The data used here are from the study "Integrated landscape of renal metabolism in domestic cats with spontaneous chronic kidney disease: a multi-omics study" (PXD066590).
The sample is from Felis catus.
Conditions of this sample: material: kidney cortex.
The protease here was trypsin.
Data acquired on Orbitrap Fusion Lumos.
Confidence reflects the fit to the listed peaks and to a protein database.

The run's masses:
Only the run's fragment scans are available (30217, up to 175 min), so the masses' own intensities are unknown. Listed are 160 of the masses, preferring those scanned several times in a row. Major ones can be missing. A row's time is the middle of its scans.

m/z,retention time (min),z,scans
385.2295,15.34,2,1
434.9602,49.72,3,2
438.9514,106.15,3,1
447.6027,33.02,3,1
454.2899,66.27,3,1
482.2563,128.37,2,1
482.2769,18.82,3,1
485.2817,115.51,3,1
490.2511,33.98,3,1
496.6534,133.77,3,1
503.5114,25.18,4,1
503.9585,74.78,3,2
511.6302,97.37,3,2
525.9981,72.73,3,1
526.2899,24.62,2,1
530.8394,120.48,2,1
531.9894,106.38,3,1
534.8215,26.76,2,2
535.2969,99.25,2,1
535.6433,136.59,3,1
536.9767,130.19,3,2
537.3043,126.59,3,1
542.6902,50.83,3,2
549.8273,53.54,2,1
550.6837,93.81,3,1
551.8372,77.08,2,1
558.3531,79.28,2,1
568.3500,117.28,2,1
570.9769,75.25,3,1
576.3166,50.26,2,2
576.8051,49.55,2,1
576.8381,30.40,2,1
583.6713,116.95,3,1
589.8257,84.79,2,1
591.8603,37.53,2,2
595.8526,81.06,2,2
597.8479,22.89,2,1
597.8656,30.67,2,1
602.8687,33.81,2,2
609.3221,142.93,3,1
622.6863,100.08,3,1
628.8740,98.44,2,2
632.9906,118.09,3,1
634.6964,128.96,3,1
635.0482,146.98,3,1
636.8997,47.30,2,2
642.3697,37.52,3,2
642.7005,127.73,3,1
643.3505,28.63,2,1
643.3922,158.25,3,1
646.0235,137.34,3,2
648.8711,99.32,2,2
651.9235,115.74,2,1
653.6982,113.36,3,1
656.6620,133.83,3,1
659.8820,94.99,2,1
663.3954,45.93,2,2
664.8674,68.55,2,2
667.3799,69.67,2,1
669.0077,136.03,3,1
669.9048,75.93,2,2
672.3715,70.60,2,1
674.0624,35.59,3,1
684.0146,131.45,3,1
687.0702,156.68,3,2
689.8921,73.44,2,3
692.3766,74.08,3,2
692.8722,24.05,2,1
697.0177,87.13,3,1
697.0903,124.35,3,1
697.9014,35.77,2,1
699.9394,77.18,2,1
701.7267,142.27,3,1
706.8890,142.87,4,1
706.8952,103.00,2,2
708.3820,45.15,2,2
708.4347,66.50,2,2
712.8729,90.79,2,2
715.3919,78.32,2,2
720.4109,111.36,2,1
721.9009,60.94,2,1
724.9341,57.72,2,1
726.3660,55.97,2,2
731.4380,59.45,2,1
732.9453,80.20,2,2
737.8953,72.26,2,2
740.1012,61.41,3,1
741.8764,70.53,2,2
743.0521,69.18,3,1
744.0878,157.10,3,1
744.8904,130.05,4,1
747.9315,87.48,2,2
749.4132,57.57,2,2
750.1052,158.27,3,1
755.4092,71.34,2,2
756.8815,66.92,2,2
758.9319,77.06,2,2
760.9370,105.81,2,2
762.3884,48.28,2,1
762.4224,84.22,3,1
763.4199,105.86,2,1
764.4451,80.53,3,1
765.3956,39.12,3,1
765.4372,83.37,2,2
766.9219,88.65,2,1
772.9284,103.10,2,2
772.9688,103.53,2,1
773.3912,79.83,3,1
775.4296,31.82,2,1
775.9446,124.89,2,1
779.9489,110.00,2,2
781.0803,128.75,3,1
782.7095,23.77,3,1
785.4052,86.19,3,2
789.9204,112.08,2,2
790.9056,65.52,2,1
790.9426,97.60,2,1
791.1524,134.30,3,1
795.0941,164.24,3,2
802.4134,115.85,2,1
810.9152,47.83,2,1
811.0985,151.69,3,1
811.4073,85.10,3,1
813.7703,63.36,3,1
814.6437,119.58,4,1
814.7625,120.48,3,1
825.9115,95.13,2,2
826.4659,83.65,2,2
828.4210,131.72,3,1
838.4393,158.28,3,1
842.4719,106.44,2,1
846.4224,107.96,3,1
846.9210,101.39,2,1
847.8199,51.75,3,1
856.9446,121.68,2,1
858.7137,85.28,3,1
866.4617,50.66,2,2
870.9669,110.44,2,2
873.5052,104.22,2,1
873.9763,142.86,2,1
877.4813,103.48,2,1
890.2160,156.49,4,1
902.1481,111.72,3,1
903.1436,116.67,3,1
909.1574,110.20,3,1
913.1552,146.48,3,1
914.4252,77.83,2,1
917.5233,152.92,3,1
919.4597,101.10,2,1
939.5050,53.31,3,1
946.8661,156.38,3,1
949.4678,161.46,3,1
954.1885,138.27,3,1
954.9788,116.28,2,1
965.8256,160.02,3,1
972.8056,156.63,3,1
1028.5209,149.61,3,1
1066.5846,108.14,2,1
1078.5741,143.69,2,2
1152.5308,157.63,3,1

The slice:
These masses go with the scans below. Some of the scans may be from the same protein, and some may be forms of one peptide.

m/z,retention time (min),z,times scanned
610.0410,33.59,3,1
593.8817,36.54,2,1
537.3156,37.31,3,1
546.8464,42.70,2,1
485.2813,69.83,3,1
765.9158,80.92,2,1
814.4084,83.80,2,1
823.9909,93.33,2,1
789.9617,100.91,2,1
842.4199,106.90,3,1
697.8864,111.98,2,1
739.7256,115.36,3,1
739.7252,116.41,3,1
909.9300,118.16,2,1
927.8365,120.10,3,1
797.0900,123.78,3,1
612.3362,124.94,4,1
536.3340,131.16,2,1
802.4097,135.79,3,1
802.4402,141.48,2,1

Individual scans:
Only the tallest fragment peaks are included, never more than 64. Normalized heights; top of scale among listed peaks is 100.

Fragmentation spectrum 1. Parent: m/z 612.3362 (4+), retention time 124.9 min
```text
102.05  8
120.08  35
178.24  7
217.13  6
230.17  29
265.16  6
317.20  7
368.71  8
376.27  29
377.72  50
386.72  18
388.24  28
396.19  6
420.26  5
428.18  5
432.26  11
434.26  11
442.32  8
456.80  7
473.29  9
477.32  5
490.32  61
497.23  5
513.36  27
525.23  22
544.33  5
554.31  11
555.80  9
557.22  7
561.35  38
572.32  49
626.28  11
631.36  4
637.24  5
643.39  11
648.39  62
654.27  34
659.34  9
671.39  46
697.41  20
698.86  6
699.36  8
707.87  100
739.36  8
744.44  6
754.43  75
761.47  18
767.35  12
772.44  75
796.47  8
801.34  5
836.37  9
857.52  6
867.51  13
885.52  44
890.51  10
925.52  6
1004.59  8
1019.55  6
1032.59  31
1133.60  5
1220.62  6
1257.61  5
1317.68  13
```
Top candidate: (+229.16)-SAPSVTLFPPSNEELSANK(+229.16), very strong, 99%
Ion assignments:
376.27,y1
490.32,y2
561.35,y3
648.39,y4
761.47,y5
890.51,y6
1019.55,y7
1133.60,y8
1220.62,y9
1317.68,y10
659.34,y10(2+)
707.87,y11(2+)
317.20,b1
388.24,b2
572.32,b4
671.39,b5
772.44,b6
885.52,b7
1032.59,b8
473.29,y2-NH3
544.33,y3-NH3
631.36,y4-NH3
744.44,y5-NH3
698.86,y11-H2O(2+)
699.36,y11-NH3(2+)
554.31,b4-H2O
754.43,b6-H2O
867.51,b7-H2O
643.39,a5
857.52,a7
1004.59,a8
396.19,PPSN internal
428.18,PSNE internal
525.23,PPSNE internal
557.22,PSNEE internal
654.27,PPSNEE internal
102.05,imm E
120.08,imm F
230.17,tag ion

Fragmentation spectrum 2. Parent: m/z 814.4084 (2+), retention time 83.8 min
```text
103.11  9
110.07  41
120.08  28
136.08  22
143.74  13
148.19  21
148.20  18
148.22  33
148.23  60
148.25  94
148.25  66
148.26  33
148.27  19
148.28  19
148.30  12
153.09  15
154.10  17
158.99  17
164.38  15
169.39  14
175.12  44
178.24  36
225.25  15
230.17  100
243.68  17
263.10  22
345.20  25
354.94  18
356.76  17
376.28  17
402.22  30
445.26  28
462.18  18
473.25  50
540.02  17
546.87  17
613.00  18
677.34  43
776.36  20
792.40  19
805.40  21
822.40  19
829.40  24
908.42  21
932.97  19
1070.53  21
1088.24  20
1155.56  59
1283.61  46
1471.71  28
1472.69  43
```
Top candidate: (+229.16)-DGAPC(+57.02)VFGGTVYR, strong, 90%
Ion assignments:
175.12,y1
1155.56,y10
1283.61,y12
345.20,b1
402.22,b2
473.25,b3
829.40,b6
445.26,a3
805.40,prec-H2O(2+)
120.08,imm F
136.08,imm Y
230.17,tag ion

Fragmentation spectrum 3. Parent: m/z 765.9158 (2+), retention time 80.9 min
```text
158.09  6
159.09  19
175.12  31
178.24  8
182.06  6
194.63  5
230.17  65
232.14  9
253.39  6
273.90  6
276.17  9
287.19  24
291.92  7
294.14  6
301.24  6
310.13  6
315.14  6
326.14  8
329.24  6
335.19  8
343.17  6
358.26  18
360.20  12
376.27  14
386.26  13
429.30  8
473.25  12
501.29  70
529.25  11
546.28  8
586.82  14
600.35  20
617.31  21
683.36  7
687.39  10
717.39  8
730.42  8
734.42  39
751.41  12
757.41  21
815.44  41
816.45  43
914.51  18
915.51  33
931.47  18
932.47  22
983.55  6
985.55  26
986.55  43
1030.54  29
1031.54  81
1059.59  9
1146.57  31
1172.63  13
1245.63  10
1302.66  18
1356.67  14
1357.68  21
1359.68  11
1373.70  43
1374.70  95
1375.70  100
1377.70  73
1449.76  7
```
Top candidate: (+229.16)-GVDVSQVAWQGR, very strong, 99%
Ion assignments:
175.12,y1
232.14,y2
360.20,y3
546.28,y4
617.31,y5
931.47,y8
1030.54,y9
287.19,b1
386.26,b2
501.29,b3
600.35,b4
687.39,b5
815.44,b6
914.51,b7
985.55,b8
158.09,y1-NH3
343.17,y3-NH3
529.25,y4-NH3
358.26,a2
159.09,imm W
230.17,tag ion
816.45,b6 M+1

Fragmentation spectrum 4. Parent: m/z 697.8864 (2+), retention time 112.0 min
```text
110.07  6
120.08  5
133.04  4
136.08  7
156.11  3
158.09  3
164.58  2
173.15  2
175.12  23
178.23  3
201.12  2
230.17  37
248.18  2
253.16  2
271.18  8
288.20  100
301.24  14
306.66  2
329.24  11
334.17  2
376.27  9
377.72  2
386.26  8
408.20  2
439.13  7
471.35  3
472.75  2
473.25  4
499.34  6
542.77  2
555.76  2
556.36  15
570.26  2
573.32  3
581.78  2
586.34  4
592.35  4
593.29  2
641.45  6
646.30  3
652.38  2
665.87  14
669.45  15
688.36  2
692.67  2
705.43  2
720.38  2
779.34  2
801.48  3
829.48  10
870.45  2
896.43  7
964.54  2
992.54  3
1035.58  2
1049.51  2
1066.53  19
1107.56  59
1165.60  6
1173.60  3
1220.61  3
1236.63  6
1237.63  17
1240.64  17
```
Top candidate: (+229.16)-VGLGIC(+57.02)YDIR, very strong, 99%
Ion assignments:
175.12,y1
288.20,y2
896.43,y7
1066.53,y9
329.24,b1
386.26,b2
499.34,b3
556.36,b4
669.45,b5
829.48,b6
992.54,b7
1107.56,b8
158.09,y1-NH3
271.18,y2-NH3
1049.51,y9-NH3
301.24,a1
471.35,a3
641.45,a5
801.48,a6
964.54,a7
439.13,C(+57.02)YD internal
133.04,imm C(cam)
136.08,imm Y
230.17,tag ion

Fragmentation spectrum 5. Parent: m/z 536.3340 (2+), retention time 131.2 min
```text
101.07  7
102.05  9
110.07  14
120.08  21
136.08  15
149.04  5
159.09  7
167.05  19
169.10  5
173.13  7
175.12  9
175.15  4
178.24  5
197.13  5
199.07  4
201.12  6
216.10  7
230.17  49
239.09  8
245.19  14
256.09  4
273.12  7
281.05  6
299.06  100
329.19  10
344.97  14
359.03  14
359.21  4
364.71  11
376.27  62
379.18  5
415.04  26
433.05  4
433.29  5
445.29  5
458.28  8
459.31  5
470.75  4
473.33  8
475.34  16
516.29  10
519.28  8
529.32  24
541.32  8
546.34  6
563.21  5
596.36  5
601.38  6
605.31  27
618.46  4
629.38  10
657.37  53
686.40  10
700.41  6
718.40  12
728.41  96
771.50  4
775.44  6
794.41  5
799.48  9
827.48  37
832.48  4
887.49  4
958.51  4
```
Top candidate: (+229.16)-EVAQAVLL, very strong, 99%
Ion assignments:
245.19,y2
359.21,b1
458.28,b2
529.32,b3
657.37,b4
728.41,b5
827.48,b6
629.38,a4
700.41,a5
799.48,a6
101.07,imm Q
102.05,imm E
230.17,tag ion

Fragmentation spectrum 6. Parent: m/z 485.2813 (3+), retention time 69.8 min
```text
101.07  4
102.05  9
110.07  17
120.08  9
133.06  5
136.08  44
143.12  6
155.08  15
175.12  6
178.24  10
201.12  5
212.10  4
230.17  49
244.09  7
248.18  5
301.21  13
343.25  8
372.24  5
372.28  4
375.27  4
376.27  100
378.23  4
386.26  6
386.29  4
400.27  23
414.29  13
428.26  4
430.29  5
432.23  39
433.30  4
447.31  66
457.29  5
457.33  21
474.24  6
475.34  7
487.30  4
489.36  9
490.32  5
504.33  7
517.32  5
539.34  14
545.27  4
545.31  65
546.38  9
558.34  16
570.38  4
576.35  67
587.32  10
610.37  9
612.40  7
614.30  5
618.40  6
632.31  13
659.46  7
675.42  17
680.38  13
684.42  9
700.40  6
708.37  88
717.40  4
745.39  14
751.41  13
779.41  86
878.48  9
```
Top candidate: (+229.16)-SDLYAVEAK(+229.16), very strong, 99%
Ion assignments:
376.27,y1
447.31,y2
576.35,y3
675.42,y4
432.23,b2
545.31,b3
708.37,b4
779.41,b5
878.48,b6
430.29,y2-NH3
558.34,y3-H2O
517.32,a3
680.38,a4
751.41,a5
102.05,imm E
136.08,imm Y
230.17,tag ion

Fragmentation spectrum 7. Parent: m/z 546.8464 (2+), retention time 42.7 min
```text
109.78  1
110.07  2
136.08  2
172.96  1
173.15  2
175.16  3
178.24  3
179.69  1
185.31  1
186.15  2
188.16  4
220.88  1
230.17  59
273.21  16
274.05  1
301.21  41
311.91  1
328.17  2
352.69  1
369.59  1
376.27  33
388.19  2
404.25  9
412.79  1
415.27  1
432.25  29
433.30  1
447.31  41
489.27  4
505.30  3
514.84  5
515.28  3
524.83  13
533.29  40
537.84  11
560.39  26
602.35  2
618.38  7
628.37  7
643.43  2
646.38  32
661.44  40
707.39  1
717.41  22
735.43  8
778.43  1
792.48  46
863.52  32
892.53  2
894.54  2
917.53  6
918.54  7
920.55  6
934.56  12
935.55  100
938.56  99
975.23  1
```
Top candidate: unidentified

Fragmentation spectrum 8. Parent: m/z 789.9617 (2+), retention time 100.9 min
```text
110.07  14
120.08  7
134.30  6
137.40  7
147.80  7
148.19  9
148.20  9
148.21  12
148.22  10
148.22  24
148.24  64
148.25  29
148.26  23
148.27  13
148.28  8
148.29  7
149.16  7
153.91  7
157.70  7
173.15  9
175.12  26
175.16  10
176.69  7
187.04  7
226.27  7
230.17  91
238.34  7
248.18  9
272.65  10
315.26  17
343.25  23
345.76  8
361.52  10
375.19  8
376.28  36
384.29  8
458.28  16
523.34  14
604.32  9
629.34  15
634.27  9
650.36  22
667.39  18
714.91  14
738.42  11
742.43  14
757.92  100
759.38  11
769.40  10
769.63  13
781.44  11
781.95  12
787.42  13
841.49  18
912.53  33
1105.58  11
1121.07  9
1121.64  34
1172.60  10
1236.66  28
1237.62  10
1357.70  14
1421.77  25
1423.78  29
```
Top candidate: (+229.16)-LDGNLVAPPGQIR, very strong, 99%
Ion assignments:
175.12,y1
667.39,y6
738.42,y7
1121.64,y11
1236.66,y12
343.25,b1
458.28,b2
629.34,b4
742.43,b5
841.49,b6
912.53,b7
650.36,y6-NH3
315.26,a1
781.44,prec-NH3(2+)
230.17,tag ion
781.95,prec-NH3(2+) M+1

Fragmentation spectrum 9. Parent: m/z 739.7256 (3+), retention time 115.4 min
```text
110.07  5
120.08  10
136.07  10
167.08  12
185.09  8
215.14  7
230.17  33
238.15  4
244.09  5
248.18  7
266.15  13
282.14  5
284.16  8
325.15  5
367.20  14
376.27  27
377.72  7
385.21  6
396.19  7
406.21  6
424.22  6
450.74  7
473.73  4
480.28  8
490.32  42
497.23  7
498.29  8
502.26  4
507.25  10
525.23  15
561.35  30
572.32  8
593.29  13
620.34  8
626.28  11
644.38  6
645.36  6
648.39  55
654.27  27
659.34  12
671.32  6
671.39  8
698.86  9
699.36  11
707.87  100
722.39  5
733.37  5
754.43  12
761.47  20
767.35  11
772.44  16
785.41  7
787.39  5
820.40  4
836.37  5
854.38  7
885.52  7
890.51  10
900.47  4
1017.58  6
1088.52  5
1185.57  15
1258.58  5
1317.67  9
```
Relative to scan 1, the neutral mass is about 229.16 Da lighter. Shared peaks include scan 1's y2, y3, y4, y5, y6, y10, y10(2+) and y11(2+).
Top candidate: SAPSVTLFPPSNEELSANK(+229.16), strong, 90%
Ion assignments:
376.27,y1
490.32,y2
561.35,y3
648.39,y4
761.47,y5
890.51,y6
1317.67,y10
659.34,y10(2+)
707.87,y11(2+)
900.47,b9
698.86,y11-H2O(2+)
699.36,y11-NH3(2+)
325.15,b4-H2O
424.22,b5-H2O
785.41,b8-H2O
167.08,PS-H2O internal
185.09,PS internal
215.14,TL internal
244.09,NE internal
266.15,PSV-H2O internal
282.14,PPS internal
284.16,PSV internal
385.21,PSVT internal
396.19,PPSN internal
498.29,PSVTL internal
525.23,PPSNE internal
645.36,PSVTLF internal
654.27,PPSNEE internal
120.08,imm F
230.17,tag ion

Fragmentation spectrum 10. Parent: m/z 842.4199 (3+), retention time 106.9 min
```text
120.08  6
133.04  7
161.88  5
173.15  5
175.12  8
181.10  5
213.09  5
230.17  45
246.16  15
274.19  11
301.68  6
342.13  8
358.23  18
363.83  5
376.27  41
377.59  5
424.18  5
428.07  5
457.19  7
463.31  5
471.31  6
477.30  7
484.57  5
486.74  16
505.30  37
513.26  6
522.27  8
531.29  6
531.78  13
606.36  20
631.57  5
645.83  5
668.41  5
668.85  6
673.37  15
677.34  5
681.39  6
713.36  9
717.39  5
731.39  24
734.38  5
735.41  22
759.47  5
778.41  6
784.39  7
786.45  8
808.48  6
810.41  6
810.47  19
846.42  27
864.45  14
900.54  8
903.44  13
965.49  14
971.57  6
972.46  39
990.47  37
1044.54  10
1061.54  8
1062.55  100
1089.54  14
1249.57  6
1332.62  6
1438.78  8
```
Top candidate: (+229.16)-QFPEDGSVC(+57.02)TLPTEETEK(+229.16), very strong, 99%
Ion assignments:
376.27,y1
606.36,y3
735.41,y4
864.45,y5
965.49,y6
1062.55,y7
531.78,y7(2+)
358.23,b1
505.30,b2
731.39,b4
846.42,b5
903.44,b6
990.47,b7
1089.54,b8
1249.57,b9
1044.54,y7-H2O
972.46,b7-H2O
1332.62,b10-H2O
477.30,a2
1061.54,a8
342.13,PED internal
457.19,PTEE internal
120.08,imm F
133.04,imm C(cam)
230.17,tag ion

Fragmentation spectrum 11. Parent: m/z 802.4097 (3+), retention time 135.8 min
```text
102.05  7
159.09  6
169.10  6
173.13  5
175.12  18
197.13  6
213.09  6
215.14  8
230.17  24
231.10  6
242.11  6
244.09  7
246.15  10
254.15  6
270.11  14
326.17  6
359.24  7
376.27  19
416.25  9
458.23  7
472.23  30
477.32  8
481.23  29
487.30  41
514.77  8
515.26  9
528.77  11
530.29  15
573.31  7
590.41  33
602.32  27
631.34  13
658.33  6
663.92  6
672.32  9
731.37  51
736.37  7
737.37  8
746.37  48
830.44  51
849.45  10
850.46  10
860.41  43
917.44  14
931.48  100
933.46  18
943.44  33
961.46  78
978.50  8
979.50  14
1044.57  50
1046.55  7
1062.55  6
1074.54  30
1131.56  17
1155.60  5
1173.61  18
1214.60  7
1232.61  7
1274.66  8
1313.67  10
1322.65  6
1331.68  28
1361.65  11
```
Top candidate: (+229.16)-WNTDNTLGTEITVEDQLAR, very strong, 99%
Ion assignments:
175.12,y1
246.15,y2
359.24,y3
487.30,y4
602.32,y5
731.37,y6
830.44,y7
931.48,y8
1044.57,y9
1173.61,y10
1274.66,y11
1331.68,y12
416.25,b1
530.29,b2
631.34,b3
746.37,b4
860.41,b5
961.46,b6
1074.54,b7
1131.56,b8
1232.61,b9
1361.65,b10
1155.60,y10-H2O
1313.67,y12-H2O
943.44,b6-H2O
1214.60,b9-H2O
933.46,a6
1046.55,a7
197.13,TL-H2O internal
213.09,TE-H2O internal
215.14,TL internal
231.10,TE internal
244.09,DQ internal
102.05,imm E
159.09,imm W
230.17,tag ion

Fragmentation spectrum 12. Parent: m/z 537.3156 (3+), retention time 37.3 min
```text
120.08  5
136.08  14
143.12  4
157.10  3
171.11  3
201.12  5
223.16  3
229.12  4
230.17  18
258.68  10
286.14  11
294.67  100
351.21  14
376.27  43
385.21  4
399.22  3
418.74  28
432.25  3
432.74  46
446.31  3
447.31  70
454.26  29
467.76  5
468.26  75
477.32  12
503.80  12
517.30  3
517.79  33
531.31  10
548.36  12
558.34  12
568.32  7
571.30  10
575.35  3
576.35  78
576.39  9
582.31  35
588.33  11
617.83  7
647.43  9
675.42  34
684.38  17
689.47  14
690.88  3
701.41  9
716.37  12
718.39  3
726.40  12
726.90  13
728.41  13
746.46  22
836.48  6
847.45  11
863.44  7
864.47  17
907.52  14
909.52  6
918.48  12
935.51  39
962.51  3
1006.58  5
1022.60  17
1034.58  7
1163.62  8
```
Compared with scan 6, the neutral mass is about 156.10 Da heavier. Shared peaks include scan 6's y1, y2, y3 and y4. Moved by the same mass: that scan's b2 to 588.33 (b3 here), b3 to 701.41 (b4 here), b4 to 864.47 (b5 here), b5 to 935.51 (b6 here), b6 to 1034.58 (b7 here).
Top candidate: (+229.16)-RSDLYAVEAK(+229.16), very strong, 99%
Ion assignments:
376.27,y1
447.31,y2
576.35,y3
675.42,y4
746.46,y5
909.52,y6
1022.60,y7
588.33,b3
294.67,b3(2+)
701.41,b4
351.21,b4(2+)
864.47,b5
432.74,b5(2+)
935.51,b6
468.26,b6(2+)
1034.58,b7
517.79,b7(2+)
1163.62,b8
582.31,b8(2+)
617.83,b9(2+)
558.34,y3-H2O
571.30,b3-NH3
684.38,b4-NH3
847.45,b5-NH3
918.48,b6-NH3
836.48,a5
907.52,a6
1006.58,a7
531.31,prec-H2O(3+)
143.12,AV-CO internal
171.11,AV internal
201.12,DL-CO internal
229.12,DL internal
136.08,imm Y
230.17,tag ion

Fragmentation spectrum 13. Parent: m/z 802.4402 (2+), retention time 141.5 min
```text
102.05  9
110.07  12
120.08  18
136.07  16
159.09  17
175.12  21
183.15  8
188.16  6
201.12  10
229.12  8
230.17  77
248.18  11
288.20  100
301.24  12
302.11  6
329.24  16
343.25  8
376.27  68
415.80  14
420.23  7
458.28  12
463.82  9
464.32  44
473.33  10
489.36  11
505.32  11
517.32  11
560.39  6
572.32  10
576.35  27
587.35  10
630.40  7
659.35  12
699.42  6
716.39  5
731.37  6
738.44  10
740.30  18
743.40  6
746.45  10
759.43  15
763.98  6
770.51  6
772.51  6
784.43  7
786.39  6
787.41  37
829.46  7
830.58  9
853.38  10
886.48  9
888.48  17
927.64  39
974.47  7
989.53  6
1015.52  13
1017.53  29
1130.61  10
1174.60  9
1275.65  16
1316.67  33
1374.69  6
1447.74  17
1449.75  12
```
Top candidate: (+229.16)-VTSLEEELADLR, very strong, 99%
Ion assignments:
175.12,y1
288.20,y2
587.35,y5
716.39,y6
974.47,y8
1174.60,y10
1275.65,y11
329.24,b1
517.32,b3
630.40,b4
888.48,b6
1017.53,b7
1130.61,b8
1316.67,b10
301.24,a1
989.53,a7
102.05,imm E
230.17,tag ion

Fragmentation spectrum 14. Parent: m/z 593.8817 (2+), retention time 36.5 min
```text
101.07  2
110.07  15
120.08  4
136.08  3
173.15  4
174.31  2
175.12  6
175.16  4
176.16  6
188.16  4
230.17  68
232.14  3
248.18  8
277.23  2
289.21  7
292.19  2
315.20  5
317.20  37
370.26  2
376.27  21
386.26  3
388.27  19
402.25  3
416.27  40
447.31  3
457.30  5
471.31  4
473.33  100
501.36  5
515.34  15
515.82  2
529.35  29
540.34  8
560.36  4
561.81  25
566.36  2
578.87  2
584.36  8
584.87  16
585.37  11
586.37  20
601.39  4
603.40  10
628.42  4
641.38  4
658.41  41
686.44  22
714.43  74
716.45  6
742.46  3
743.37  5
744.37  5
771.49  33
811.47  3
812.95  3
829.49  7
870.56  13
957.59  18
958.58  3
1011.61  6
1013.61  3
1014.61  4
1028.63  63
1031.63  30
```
Top candidate: (+229.16)-SVLGQPK(+229.16), very strong, 99%
Ion assignments:
376.27,y1
473.33,y2
601.39,y3
658.41,y4
771.49,y5
870.56,y6
317.20,b1
416.27,b2
529.35,b3
586.37,b4
714.43,b5
584.36,y3-NH3
641.38,y4-NH3
289.21,a1
388.27,a2
501.36,a3
686.44,a5
584.87,prec-H2O(2+)
585.37,prec-NH3(2+)
101.07,imm Q
230.17,tag ion

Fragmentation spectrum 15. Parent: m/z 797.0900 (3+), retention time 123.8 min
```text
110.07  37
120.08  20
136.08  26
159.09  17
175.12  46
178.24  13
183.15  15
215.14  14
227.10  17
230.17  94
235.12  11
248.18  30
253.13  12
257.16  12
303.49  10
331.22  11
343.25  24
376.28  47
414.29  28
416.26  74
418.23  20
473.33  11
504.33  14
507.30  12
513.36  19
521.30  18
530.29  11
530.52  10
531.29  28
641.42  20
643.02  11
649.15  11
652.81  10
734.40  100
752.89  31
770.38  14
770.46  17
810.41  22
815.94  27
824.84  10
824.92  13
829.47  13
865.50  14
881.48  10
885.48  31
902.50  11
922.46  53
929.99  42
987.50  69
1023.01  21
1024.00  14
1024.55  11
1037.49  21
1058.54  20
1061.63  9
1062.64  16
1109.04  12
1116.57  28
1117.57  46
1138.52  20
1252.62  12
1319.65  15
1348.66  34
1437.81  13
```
Top candidate: (+229.16)-LAVQEDRPITDYLDDAAVR, very strong, 99%
Ion assignments:
175.12,y1
416.26,y4
531.29,y5
922.46,y8
1037.49,y9
1138.52,y10
1348.66,y12
752.89,y13(2+)
810.41,y14(2+)
1024.00,y18(2+)
343.25,b1
414.29,b2
513.36,b3
641.42,b4
770.46,b5
885.48,b6
521.30,b7(2+)
734.40,b11(2+)
815.94,b12(2+)
929.99,b14(2+)
987.50,b15(2+)
1023.01,b16(2+)
1058.54,b17(2+)
257.16,y2-NH3
1024.55,b7-NH3
215.14,IT internal
136.08,imm Y
230.17,tag ion

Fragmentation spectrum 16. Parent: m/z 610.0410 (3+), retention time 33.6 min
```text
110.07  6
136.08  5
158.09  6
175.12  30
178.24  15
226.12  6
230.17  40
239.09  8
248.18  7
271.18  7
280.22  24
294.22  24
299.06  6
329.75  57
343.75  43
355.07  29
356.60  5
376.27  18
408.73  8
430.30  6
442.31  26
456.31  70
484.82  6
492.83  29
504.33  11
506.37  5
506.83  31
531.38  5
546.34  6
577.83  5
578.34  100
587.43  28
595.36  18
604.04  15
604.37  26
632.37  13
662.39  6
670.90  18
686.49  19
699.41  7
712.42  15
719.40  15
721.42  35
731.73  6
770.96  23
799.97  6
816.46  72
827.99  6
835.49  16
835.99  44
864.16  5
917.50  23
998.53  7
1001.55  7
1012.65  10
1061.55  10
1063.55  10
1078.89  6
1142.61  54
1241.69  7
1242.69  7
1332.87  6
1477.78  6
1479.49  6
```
Top candidate: (+229.16)-K(+229.16)VPQTPSSGTVLR, very strong, 99%
Ion assignments:
175.12,y1
632.37,y6
719.40,y7
816.46,y8
408.73,y8(2+)
917.50,y9
1142.61,y11
1241.69,y12
587.43,b1
294.22,b1(2+)
686.49,b2
343.75,b2(2+)
456.31,b4(2+)
1012.65,b5
506.83,b5(2+)
670.90,b9(2+)
721.42,b10(2+)
770.96,b11(2+)
158.09,y1-NH3
271.18,y2-NH3
662.39,b9-NH3(2+)
712.42,b10-H2O(2+)
604.04,prec-H2O(3+)
604.37,prec-NH3(3+)
226.12,PQ internal
230.17,tag ion
1242.69,y12 M+1

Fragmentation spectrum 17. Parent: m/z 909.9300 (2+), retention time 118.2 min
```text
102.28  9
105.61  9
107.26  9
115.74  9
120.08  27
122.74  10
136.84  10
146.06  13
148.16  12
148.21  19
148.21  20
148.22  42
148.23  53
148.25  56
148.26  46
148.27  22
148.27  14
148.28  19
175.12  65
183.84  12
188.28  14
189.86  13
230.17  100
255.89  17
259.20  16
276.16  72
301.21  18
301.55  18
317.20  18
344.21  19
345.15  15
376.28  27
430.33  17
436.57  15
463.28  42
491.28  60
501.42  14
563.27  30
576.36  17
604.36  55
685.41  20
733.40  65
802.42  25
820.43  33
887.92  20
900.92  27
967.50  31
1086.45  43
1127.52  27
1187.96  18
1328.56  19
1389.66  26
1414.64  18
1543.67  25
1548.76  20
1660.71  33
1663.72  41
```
Top candidate: (+229.16)-GGFLESFC(+57.02)ESAETR, very strong, 99%
Ion assignments:
175.12,y1
276.16,y2
563.27,y5
1086.45,y9
1328.56,y11
344.21,b2
491.28,b3
604.36,b4
733.40,b5
820.43,b6
967.50,b7
1127.52,b8
1414.64,b11
802.42,b6-H2O
259.20,a1
463.28,a3
900.92,prec-H2O(2+)
120.08,imm F
230.17,tag ion

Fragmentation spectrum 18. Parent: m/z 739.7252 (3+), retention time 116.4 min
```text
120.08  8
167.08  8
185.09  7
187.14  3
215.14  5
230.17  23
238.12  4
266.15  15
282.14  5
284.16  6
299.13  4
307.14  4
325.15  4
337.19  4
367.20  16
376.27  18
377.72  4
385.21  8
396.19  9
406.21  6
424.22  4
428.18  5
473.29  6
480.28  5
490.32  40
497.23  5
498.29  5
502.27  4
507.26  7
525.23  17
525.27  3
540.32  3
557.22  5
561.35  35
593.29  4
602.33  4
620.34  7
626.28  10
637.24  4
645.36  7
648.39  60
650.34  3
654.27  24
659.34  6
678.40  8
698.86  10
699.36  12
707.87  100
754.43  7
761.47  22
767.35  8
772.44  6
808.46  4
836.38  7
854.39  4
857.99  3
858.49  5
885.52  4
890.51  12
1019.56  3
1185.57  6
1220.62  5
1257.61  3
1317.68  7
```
The same precursor as scan 9. Shared peaks include scan 9's y2, y3, y4, y5, y6, y10, y10(2+) and y11(2+).
Top candidate: SAPSVTLFPPSNEELSANK(+229.16), very strong, 98%
Ion assignments:
376.27,y1
490.32,y2
561.35,y3
648.39,y4
761.47,y5
890.51,y6
1019.56,y7
1220.62,y9
1317.68,y10
659.34,y10(2+)
707.87,y11(2+)
473.29,y2-NH3
650.34,y10-H2O(2+)
698.86,y11-H2O(2+)
699.36,y11-NH3(2+)
238.12,b3-H2O
325.15,b4-H2O
424.22,b5-H2O
525.27,b6-H2O
167.08,PS-H2O internal
185.09,PS internal
187.14,TL-CO internal
215.14,TL internal
266.15,PSV-H2O internal
282.14,PPS internal
284.16,PSV internal
299.13,PSN internal
385.21,PSVT internal
396.19,PPSN internal
428.18,PSNE internal
498.29,PSVTL internal
525.23,PPSNE internal
557.22,PSNEE internal
645.36,PSVTLF internal
654.27,PPSNEE internal
120.08,imm F
230.17,tag ion

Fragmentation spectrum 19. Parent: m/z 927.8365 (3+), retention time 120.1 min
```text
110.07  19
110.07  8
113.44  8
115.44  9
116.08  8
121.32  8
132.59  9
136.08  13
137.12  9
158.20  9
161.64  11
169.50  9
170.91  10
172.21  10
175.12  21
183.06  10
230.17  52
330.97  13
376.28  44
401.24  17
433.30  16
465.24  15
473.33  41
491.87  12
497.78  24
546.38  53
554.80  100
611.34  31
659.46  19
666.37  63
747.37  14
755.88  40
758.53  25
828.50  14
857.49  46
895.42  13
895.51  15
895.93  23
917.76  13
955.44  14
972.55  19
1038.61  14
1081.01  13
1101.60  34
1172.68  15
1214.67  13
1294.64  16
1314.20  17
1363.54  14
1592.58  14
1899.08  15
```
Top candidate: (+229.16)-NGLLTEHNIC(+57.02)EVN(+0.98)GQNVIGLK(+229.16), weak, 60%; alternatively (+229.16)-NGLLTEHNIC(+57.02)EVNGQN(+0.98)VIGLK(+229.16), very weak, 25%; alternatively anything else, very weak, 15%
Ion assignments (top candidate):
376.28,y1
546.38,y3
659.46,y4
758.53,y5
1172.68,y9
857.49,b6
497.78,b7(2+)
554.80,b8(2+)
611.34,b9(2+)
755.88,b11(2+)
747.37,b11-NH3(2+)
110.07,imm H
230.17,tag ion

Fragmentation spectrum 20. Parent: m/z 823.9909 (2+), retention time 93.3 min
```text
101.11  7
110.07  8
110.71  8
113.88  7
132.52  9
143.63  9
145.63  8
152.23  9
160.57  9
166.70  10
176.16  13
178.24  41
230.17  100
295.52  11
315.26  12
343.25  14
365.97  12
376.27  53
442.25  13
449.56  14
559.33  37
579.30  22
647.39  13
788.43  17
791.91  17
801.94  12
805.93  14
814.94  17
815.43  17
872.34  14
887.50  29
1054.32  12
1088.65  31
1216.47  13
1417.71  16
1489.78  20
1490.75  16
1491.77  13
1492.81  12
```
Top candidate: (+229.16)-LTDTQVLAAEK(+229.16), very strong, 99%
Ion assignments:
376.27,y1
647.39,y4
1088.65,y8
343.25,b1
559.33,b3
788.43,b5
887.50,b6
315.26,a1
230.17,tag ion

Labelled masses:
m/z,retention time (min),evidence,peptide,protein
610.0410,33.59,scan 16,(+229.16)-K(+229.16)VPQTPSSGTVLR,MAVS
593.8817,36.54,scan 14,(+229.16)-SVLGQPK(+229.16),Ig lambda variable (A0A291NH97)
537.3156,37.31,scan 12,(+229.16)-RSDLYAVEAK(+229.16),NIT2
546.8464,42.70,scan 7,not assigned,-
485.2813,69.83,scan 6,(+229.16)-SDLYAVEAK(+229.16),NIT2
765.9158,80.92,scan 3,(+229.16)-GVDVSQVAWQGR,KHK
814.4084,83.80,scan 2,(+229.16)-DGAPC(+57.02)VFGGTVYR,CCN2
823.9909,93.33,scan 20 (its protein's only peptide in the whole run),(+229.16)-LTDTQVLAAEK(+229.16),MAGED2 (rests on one peptide)
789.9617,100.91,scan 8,(+229.16)-LDGNLVAPPGQIR,TBCD
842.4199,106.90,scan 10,(+229.16)-QFPEDGSVC(+57.02)TLPTEETEK(+229.16),SPON1
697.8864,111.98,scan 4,(+229.16)-VGLGIC(+57.02)YDIR,NIT2
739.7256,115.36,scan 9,SAPSVTLFPPSNEELSANK(+229.16),Ig lambda variable (A0A291NH97)
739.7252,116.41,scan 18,SAPSVTLFPPSNEELSANK(+229.16),Ig lambda variable (A0A291NH97)
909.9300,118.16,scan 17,(+229.16)-GGFLESFC(+57.02)ESAETR,TBCD
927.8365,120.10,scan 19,(+229.16)-NGLLTEHNIC(+57.02)EVN(+0.98)GQNVIGLK(+229.16) (uncertain),SDCBP
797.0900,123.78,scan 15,(+229.16)-LAVQEDRPITDYLDDAAVR,TBCD
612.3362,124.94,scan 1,(+229.16)-SAPSVTLFPPSNEELSANK(+229.16),Ig lambda variable (A0A291NH97)
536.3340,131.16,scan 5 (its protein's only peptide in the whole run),(+229.16)-EVAQAVLL,SPTLC1 (rests on one peptide)
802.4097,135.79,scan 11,(+229.16)-WNTDNTLGTEITVEDQLAR,VDAC2
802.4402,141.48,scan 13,(+229.16)-VTSLEEELADLR,FKBP15

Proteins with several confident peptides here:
- Scans 1, 9, 14 and 18: 2 peptides of Ig lambda variable (A0A291NH97). These scans cover residues 124-149 of its 188 residues.
- Scans 4, 6 and 12: 3 peptides of Omega-amidase NIT2 (NIT2, A0ABI7X8I0). These scans cover residues 146-155 and 263-272 of its 274 residues.
- Scans 8, 15 and 17: 3 peptides of Tubulin-specific chaperone D (TBCD, A0ABI7WK70). These scans cover residues 24-37, 170-182 and 635-653 of its 1349 residues.